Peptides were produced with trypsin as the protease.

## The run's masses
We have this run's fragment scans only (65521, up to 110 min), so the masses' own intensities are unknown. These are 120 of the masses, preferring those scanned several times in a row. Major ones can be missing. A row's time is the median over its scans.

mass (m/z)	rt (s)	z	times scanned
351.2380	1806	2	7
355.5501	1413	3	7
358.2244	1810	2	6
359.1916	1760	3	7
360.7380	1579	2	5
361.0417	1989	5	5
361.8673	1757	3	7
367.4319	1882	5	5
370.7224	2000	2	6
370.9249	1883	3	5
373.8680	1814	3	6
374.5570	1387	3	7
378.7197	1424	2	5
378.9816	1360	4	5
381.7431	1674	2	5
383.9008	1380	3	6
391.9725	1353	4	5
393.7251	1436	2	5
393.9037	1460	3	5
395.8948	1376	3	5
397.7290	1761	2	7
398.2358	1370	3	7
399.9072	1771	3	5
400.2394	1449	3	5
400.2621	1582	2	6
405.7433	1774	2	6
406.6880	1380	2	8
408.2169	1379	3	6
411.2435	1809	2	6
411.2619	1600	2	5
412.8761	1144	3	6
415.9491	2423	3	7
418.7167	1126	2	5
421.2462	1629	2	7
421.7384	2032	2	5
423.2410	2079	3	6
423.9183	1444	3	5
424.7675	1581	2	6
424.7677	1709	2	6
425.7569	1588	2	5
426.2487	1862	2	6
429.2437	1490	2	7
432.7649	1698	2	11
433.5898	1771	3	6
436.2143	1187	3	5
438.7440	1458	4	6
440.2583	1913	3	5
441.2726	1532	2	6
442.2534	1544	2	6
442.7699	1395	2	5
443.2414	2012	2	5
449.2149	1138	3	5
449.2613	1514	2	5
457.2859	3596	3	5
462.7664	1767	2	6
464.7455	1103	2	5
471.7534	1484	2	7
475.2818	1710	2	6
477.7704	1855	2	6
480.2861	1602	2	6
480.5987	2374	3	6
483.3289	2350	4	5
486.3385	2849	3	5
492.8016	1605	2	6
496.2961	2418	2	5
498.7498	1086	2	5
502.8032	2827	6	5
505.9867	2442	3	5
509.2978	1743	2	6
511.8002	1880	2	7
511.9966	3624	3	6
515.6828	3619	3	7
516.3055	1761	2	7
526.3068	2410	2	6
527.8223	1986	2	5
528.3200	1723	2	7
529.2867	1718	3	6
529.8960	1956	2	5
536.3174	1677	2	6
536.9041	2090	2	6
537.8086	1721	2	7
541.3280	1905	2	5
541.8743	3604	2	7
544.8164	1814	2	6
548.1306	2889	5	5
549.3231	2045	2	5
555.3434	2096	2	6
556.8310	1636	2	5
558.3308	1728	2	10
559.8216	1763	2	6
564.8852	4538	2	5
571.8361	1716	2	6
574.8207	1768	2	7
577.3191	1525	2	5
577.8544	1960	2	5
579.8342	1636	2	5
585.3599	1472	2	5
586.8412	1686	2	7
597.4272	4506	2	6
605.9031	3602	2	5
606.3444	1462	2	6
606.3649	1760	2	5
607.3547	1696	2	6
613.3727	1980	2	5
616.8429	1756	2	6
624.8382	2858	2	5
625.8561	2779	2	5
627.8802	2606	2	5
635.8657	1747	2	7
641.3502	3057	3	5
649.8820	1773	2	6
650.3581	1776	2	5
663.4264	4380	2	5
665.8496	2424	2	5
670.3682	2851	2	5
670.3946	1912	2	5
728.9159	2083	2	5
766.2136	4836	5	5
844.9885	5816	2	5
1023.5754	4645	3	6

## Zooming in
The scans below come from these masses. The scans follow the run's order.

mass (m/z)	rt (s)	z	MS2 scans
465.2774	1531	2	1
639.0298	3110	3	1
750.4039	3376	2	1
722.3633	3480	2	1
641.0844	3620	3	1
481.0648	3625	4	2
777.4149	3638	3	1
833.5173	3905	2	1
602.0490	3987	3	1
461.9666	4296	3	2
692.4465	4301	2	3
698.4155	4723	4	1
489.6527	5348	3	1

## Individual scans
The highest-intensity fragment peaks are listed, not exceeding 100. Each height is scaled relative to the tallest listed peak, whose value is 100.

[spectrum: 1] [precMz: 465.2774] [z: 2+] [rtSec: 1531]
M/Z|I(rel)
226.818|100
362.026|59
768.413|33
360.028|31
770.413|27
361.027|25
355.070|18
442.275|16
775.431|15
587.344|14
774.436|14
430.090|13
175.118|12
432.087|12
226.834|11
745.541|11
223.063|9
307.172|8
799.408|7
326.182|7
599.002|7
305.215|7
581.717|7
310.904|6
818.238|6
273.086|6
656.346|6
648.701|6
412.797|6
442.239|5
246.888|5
Peptide call: no peptide assigned

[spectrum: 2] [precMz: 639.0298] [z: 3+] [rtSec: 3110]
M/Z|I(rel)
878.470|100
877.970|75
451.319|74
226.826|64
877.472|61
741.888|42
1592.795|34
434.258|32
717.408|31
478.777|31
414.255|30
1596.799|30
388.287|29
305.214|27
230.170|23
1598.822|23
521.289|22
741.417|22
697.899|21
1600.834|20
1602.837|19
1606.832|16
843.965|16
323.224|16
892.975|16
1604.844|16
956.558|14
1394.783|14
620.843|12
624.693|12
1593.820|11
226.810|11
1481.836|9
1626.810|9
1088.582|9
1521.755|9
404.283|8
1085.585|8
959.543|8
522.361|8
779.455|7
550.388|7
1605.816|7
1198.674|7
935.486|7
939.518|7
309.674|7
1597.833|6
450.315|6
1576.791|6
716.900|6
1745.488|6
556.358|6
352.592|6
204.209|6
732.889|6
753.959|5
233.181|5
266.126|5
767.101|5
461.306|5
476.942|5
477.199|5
Peptide call: (tmtpro)-ESPVLEEGYRK(tmtpro) (high)
Peak identities:
- cleaved tag, 305.214
- y4^2+, 414.255
- b1, 434.258
- y1, 451.319
- y5^2+, 478.777
- b2, 521.289
- y9^2+, 697.899
- b4, 717.408
- b10^2+, 732.889
- y10^2+, 741.417
- y5-NH3, 939.518
- y5, 956.558
- b6, 959.543
- y6, 1085.585
- b7, 1088.582
- y7, 1198.674
- y9, 1394.783
- y10, 1481.836

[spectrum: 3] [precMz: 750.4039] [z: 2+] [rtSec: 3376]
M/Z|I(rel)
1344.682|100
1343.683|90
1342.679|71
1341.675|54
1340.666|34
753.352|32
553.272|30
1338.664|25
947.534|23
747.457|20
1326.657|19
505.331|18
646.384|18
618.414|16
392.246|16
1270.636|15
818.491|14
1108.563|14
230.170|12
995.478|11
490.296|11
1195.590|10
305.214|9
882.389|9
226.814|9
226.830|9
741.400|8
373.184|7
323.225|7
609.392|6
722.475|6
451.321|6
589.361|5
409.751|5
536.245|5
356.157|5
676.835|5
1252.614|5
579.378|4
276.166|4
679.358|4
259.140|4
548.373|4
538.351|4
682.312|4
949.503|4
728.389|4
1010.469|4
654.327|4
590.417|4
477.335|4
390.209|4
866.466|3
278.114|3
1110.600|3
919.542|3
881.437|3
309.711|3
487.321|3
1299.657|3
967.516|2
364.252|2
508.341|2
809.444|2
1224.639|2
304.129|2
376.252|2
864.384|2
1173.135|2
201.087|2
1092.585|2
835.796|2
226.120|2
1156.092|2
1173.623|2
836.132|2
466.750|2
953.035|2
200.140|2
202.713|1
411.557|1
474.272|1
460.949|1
Peptide call: (tmtpro)-SLIEAEYNTR (high)
Peak identities:
- y2-NH3, 259.140
- y2, 276.166
- cleaved tag, 305.214
- a1, 364.252
- y3-NH3, 373.184
- y3, 390.209
- b1, 392.246
- a2, 477.335
- b2-H2O, 487.321
- b2, 505.331
- y4-NH3, 536.245
- y4, 553.272
- a3, 590.417
- b3, 618.414
- y5, 682.312
- precursor-H2O^2+, 741.400
- b4, 747.457
- y6, 753.352
- b5, 818.491
- y7-H2O, 864.384
- y7, 882.389
- a6, 919.542
- b6, 947.534
- y8, 995.478
- b7-H2O, 1092.585
- y9, 1108.563
- b7, 1110.600
- b8, 1224.639

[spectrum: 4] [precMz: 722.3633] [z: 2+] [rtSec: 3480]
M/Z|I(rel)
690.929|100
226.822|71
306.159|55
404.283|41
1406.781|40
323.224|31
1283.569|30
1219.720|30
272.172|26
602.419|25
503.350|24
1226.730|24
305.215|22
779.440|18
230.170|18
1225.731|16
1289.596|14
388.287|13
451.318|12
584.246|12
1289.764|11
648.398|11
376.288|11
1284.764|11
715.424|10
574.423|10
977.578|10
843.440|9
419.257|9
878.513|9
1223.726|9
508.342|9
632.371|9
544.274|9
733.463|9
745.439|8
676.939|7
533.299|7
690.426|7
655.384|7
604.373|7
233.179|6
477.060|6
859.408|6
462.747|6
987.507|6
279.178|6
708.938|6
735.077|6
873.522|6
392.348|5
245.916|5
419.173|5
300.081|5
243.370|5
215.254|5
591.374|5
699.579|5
Peptide call: (tmtpro)-NNVLDYDMR (fairly high)
Peak identities:
- cleaved tag, 305.215
- y2, 306.159
- b1, 419.257
- b2, 533.299
- y4, 584.246
- a3, 604.373
- b3, 632.371
- b5-NH3, 843.440

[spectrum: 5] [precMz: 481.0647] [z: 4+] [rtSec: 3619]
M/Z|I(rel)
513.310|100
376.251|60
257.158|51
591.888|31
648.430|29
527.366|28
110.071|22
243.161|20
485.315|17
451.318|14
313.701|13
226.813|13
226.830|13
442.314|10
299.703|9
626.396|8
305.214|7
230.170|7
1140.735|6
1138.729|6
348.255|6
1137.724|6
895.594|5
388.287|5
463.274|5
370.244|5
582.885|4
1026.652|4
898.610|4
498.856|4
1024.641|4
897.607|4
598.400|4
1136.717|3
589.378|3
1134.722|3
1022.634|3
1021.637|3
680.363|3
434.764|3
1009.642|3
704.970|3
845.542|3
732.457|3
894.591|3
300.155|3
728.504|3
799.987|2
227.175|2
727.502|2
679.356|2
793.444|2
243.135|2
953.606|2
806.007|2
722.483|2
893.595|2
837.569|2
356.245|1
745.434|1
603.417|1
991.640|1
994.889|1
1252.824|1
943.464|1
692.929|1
Peptide call: (tmtpro)-AHILEGLK(tmtpro)K(tmtpro) (high)
Peak identities:
- imm H, 110.071
- internal IL, 227.175
- internal LE, 243.135
- b2^2+, 257.158
- internal LEG, 300.155
- cleaved tag, 305.214
- b3^2+, 313.701
- a1, 348.255
- b4^2+, 370.244
- b1, 376.251
- b5^2+, 434.764
- y2^2+, 442.314
- y1, 451.318
- b6^2+, 463.274
- a2, 485.315
- y3^2+, 498.856
- b2, 513.310
- y4^2+, 527.366
- y5-H2O^2+, 582.885
- y5^2+, 591.888
- a3, 598.400
- internal GLK(tmtpro), 603.417
- b3, 626.396
- y6^2+, 648.430
- y7^2+, 704.970
- internal EGLK(tmtpro), 732.457

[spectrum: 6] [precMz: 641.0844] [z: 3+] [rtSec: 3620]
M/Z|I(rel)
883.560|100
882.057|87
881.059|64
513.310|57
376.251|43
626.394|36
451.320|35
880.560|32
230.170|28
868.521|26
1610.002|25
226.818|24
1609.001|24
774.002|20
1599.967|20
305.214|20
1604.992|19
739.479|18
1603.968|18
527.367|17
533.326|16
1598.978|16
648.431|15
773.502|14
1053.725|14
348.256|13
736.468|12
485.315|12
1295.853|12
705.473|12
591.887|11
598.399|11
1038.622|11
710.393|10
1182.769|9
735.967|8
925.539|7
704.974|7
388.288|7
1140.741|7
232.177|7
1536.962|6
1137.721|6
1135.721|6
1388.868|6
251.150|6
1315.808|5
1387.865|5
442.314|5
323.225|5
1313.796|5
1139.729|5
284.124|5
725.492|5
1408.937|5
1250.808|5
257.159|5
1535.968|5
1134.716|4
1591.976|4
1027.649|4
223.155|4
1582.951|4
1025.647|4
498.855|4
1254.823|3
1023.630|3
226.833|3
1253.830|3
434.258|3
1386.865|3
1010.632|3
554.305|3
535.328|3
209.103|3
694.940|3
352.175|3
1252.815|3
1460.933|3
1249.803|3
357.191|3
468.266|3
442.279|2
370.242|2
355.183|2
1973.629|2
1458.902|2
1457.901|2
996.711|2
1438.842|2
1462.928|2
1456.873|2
Same neutral mass as scan 5, at another charge and at about the same time. The peaks in common include scan 5's b4^2+, y1, y2^2+, y3^2+, y4^2+, y5^2+, y6^2+ and y7^2+.
Peptide call: (tmtpro)-AHILEGLK(tmtpro)K(tmtpro) (high)
Peak identities:
- b2^2+, 257.159
- cleaved tag, 305.214
- a1, 348.256
- b4^2+, 370.242
- b1, 376.251
- y2^2+, 442.314
- y1, 451.320
- a2, 485.315
- y3^2+, 498.855
- b2, 513.310
- y4^2+, 527.367
- y5^2+, 591.887
- a3, 598.399
- b3, 626.394
- y6^2+, 648.431
- y7^2+, 704.974
- y7^2+ 13C, 705.473
- b8^2+, 735.967
- b8^2+ 13C, 736.468
- b4, 739.479
- y8^2+, 773.502
- y8^2+ 13C, 774.002
- b5, 868.521
- b6, 925.539
- y3, 996.711
- a7, 1010.632
- b7, 1038.622
- y4, 1053.725
- y5, 1182.769
- y6, 1295.853
- y7, 1408.937

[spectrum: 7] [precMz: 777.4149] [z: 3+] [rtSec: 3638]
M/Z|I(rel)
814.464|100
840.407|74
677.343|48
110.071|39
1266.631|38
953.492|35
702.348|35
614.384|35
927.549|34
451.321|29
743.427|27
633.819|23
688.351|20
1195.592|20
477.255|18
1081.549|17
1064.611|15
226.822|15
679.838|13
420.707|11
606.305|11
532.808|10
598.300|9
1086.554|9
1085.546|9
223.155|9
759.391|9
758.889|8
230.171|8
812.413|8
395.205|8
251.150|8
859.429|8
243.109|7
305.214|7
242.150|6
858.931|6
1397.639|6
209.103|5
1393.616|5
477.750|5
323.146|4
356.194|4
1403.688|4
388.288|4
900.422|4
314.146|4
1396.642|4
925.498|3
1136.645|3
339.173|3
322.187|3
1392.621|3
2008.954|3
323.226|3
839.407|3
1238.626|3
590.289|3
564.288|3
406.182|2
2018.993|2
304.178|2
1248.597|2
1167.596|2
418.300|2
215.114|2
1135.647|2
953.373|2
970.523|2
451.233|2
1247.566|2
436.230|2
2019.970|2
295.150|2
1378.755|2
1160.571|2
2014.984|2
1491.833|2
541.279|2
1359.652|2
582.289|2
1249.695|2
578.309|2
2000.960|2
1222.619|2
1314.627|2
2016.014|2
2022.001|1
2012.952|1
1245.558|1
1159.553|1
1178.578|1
Peptide call: (tmtpro)-GDEAYLQNAHIAEYK(tmtpro) (high)
Peak identities:
- imm H, 110.071
- internal AH, 209.103
- internal QN-CO, 215.114
- internal HI-CO, 223.155
- internal LQ, 242.150
- internal QN, 243.109
- internal HI, 251.150
- cleaved tag, 305.214
- internal QNA, 314.146
- internal AHI, 322.187
- internal NAH, 323.146
- internal LQN, 356.194
- internal NAHI, 436.230
- internal HIAE, 451.233
- y1, 451.321
- y6^2+, 532.808
- a3, 578.309
- b3, 606.305
- y2, 614.384
- b4, 677.343
- b10^2+, 702.348
- y3, 743.427
- b11^2+, 758.889
- b11^2+ 13C, 759.391
- a5, 812.413
- y4, 814.464
- b5, 840.407
- b13^2+, 858.931
- b13^2+ 13C, 859.429
- a6, 925.498
- y5, 927.549
- b6, 953.492
- y6, 1064.611
- b7, 1081.549
- y7, 1135.647
- a8, 1167.596
- b8-NH3, 1178.578
- b8, 1195.592
- y8, 1249.695
- b9, 1266.631
- b10, 1403.688

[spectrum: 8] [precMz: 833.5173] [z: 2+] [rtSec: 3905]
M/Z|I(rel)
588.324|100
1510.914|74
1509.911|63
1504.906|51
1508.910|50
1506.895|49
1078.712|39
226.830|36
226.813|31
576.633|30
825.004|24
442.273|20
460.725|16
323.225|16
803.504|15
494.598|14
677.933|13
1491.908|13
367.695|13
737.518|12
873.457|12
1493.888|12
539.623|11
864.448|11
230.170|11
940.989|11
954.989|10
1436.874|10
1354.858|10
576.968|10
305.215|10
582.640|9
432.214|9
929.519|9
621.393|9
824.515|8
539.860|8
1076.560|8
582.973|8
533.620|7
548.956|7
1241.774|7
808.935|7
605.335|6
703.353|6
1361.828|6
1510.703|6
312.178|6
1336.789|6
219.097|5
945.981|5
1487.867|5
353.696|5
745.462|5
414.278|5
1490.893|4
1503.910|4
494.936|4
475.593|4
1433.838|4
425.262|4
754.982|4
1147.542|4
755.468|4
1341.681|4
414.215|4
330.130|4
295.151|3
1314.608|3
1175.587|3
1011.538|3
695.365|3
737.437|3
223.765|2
Peptide call: (tmtpro)-K(tmtpro)LLDYLHR (high)
Peak identities:
- y2-NH3, 295.151
- cleaved tag, 305.215
- y2, 312.178
- internal YLH, 414.215
- y3, 425.262
- b4^2+, 539.860
- y4, 588.324
- b5^2+, 621.393
- b6^2+, 677.933
- y5, 703.353
- b1, 737.518
- precursor-H2O^2+, 824.515
- precursor-NH3^2+, 825.004
- y7, 929.519
- b4, 1078.712
- b5, 1241.774
- b6, 1354.858
- b7, 1491.908

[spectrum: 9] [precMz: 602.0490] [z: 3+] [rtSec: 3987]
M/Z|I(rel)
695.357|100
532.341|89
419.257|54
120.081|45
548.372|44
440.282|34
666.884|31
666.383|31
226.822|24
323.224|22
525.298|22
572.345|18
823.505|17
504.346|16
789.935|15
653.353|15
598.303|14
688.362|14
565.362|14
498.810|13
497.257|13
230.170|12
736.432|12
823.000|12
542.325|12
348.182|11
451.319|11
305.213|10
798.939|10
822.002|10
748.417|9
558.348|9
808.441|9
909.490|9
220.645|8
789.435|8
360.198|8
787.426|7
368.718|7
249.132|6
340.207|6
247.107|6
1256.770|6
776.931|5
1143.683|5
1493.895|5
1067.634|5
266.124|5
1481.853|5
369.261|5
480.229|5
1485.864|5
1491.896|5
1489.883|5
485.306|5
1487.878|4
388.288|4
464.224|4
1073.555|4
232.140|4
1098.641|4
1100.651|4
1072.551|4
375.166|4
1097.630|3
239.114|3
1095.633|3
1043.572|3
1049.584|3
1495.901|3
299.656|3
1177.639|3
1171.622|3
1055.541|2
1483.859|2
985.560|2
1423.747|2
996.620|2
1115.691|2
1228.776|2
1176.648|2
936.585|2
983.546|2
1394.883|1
Peptide call: (tmtpro)-K(tmtpro)MQFLPK(tmtpro) (high)
Peak identities:
- imm F, 120.081
- cleaved tag, 305.213
- b1^2+, 369.261
- y1, 451.319
- b3^2+, 498.810
- y2, 548.372
- b4^2+, 572.345
- y5, 936.585
- b3, 996.620
- y6, 1067.634
- a4, 1115.691
- b4, 1143.683
- a5, 1228.776
- b5, 1256.770

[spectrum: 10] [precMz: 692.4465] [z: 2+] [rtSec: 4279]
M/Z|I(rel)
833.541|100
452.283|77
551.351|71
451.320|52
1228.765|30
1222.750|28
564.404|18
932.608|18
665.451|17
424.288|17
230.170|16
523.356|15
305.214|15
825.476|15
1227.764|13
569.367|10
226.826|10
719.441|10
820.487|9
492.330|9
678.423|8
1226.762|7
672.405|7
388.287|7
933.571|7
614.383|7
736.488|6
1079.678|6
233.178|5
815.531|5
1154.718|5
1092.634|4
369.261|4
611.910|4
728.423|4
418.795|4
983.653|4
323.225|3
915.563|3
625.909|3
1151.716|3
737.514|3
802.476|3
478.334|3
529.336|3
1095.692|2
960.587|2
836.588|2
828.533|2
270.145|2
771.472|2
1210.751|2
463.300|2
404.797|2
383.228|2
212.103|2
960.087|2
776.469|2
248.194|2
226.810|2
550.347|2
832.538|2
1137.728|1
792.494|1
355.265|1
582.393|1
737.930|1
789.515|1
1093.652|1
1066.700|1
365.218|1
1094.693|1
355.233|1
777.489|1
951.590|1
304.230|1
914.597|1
Peptide call: (tmtpro)-FVPATLK(tmtpro) (high)
Peak identities:
- internal PAT, 270.145
- cleaved tag, 305.214
- internal PATL, 383.228
- a1, 424.288
- y1, 451.320
- b1, 452.283
- a2, 523.356
- b2, 551.351
- y2, 564.404
- y3, 665.451
- b4, 719.441
- y4, 736.488
- a5, 792.494
- b5-H2O, 802.476
- y5-H2O, 815.531
- b5, 820.487
- y5, 833.541
- y6-H2O, 914.597
- b6-H2O, 915.563
- y6, 932.608
- b6, 933.571
Further peaks fit a co-eluting peptide: (tmtpro)-K(tmtpro)VFPGLPNYK(tmtpro) (3+, m/z 692.43): y2 614.383, y3 728.423, y4 825.476, b2 836.588, b3 983.653, y7 1092.634, b5 1137.728

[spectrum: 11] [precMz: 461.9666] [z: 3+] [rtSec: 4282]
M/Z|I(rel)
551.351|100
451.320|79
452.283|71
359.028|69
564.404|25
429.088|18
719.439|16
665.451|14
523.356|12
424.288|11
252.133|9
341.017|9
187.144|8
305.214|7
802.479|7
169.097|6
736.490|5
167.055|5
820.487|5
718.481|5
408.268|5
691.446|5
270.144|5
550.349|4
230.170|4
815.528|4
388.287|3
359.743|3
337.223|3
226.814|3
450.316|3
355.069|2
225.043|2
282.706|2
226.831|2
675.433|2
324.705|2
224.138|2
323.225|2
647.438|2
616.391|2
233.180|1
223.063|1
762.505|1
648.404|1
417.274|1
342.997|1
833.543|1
Same neutral mass as scan 10, in a different charge state and at about the same time. The peaks in common include that scan's b2, b4, b5, y1, y2, y3, y4 and y5.
Peptide call: (tmtpro)-FVPATLK(tmtpro) (high)
Peak identities:
- internal PA, 169.097
- internal PAT-H2O, 252.133
- internal PAT, 270.144
- y2^2+, 282.706
- cleaved tag, 305.214
- y4-H2O^2+, 359.743
- y5-H2O^2+, 408.268
- y5^2+, 417.274
- a1, 424.288
- y1, 451.320
- b1, 452.283
- a2, 523.356
- b2, 551.351
- y2, 564.404
- y3-H2O, 647.438
- b3, 648.404
- y3, 665.451
- a4, 691.446
- y4-H2O, 718.481
- b4, 719.439
- y4, 736.490
- b5-H2O, 802.479
- y5-H2O, 815.528
- b5, 820.487
- y5, 833.543

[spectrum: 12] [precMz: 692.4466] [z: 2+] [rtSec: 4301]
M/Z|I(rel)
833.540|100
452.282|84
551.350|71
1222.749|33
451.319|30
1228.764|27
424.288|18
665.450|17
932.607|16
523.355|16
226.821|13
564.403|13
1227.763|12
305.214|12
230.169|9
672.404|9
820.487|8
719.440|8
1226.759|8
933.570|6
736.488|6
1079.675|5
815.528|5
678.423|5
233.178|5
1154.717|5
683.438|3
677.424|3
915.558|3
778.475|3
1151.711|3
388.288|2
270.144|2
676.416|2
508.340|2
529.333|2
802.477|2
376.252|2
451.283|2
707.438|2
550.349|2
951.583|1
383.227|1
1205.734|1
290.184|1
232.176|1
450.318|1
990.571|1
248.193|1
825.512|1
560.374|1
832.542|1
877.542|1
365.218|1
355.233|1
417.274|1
The same precursor as scan 10 and at about the same time. Shared peaks include scan 10's b5, b6, y1, y2, y3, y4, y5 and y6.
Peptide call: (tmtpro)-FVPATLK(tmtpro) (high)
Peak identities:
- internal PAT, 270.144
- cleaved tag, 305.214
- internal PATL, 383.227
- y5^2+, 417.274
- a1, 424.288
- y1, 451.319
- b1, 452.282
- a2, 523.355
- b2, 551.350
- y2, 564.403
- y3, 665.450
- precursor-H2O^2+, 683.438
- b4, 719.440
- y4, 736.488
- b5-H2O, 802.477
- y5-H2O, 815.528
- b5, 820.487
- y5, 833.540
- b6-H2O, 915.558
- y6, 932.607
- b6, 933.570

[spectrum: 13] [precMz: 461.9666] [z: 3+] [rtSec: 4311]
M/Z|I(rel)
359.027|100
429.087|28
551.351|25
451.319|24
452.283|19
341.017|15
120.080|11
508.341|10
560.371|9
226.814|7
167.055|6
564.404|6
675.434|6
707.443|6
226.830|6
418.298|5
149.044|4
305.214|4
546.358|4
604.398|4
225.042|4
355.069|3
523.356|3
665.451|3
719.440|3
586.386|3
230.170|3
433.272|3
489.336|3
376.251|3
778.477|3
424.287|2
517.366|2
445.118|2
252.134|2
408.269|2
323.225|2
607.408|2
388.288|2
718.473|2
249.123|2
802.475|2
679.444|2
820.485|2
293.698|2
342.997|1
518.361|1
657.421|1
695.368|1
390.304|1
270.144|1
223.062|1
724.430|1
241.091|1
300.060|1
Same precursor as scan 11 and at about the same time. The peaks in common include that scan's b1, b2, b4, b5, y1, y2 and y3.
Peptide call: (tmtpro)-FVPATLK(tmtpro) (fairly high)
Peak identities:
- imm F, 120.080
- internal PAT-H2O, 252.134
- internal PAT, 270.144
- cleaved tag, 305.214
- y5-H2O^2+, 408.269
- a1, 424.287
- y1, 451.319
- b1, 452.283
- a2, 523.356
- b2, 551.351
- y2, 564.404
- y3, 665.451
- y4-H2O, 718.473
- b4, 719.440
- b5-H2O, 802.475
- b5, 820.485

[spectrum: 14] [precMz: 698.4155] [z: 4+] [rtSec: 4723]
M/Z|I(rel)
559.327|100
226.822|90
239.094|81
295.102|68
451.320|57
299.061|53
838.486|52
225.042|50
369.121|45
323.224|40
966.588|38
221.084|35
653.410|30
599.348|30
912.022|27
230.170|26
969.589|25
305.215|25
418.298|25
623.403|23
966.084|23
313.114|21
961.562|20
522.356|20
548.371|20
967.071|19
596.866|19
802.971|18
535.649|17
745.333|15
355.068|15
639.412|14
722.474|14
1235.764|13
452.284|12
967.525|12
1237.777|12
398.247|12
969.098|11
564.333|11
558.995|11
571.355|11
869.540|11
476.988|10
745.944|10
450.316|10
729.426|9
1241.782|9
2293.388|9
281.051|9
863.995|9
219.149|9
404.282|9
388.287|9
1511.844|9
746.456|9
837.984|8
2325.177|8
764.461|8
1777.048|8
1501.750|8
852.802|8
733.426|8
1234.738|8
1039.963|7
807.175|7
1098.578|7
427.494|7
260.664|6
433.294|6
Peptide call: (tmtpro)-AGK(tmtpro)VGNGIGQNAFVFVTAK(tmtpro) (high)
Peak identities:
- cleaved tag, 305.215
- b3^2+, 433.294
- y1, 451.320
- y2, 522.356
- b7^2+, 596.866
- y3, 623.403
- b8^2+, 653.410
- y4, 722.474
- b10^2+, 745.944
- b11^2+, 802.971
- b12^2+, 838.486
- y5, 869.540
- b13^2+, 912.022
- b14^2+, 961.562

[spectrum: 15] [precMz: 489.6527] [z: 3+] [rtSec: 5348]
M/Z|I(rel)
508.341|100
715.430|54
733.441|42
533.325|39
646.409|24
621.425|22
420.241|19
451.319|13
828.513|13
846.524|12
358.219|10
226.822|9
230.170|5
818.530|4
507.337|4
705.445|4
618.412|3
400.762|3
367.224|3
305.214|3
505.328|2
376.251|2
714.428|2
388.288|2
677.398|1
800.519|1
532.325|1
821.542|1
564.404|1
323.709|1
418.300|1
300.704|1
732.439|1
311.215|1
Peptide call: (tmtpro)-DLLSLIGK(tmtpro) (high)
Peak identities:
- cleaved tag, 305.214
- y3^2+, 311.215
- b1, 420.241
- y1, 451.319
- a2, 505.328
- y2, 508.341
- b2, 533.325
- a3, 618.412
- y3, 621.425
- b3, 646.409
- a4, 705.445
- b4-H2O, 715.430
- b4, 733.441
- a5, 818.530
- y5, 821.542
- b5-H2O, 828.513
- b5, 846.524

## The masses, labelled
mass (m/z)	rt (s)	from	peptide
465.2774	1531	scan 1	unknown
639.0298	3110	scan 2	(tmtpro)-ESPVLEEGYRK(tmtpro)
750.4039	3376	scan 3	(tmtpro)-SLIEAEYNTR
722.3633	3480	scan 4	(tmtpro)-NNVLDYDMR
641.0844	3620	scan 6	(tmtpro)-AHILEGLK(tmtpro)K(tmtpro)
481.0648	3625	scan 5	(tmtpro)-AHILEGLK(tmtpro)K(tmtpro)
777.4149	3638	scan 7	(tmtpro)-GDEAYLQNAHIAEYK(tmtpro)
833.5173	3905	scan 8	(tmtpro)-K(tmtpro)LLDYLHR
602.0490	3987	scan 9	(tmtpro)-K(tmtpro)MQFLPK(tmtpro)
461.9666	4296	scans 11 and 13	(tmtpro)-FVPATLK(tmtpro)
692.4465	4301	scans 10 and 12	(tmtpro)-FVPATLK(tmtpro)
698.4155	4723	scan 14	(tmtpro)-AGK(tmtpro)VGNGIGQNAFVFVTAK(tmtpro)
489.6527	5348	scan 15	(tmtpro)-DLLSLIGK(tmtpro)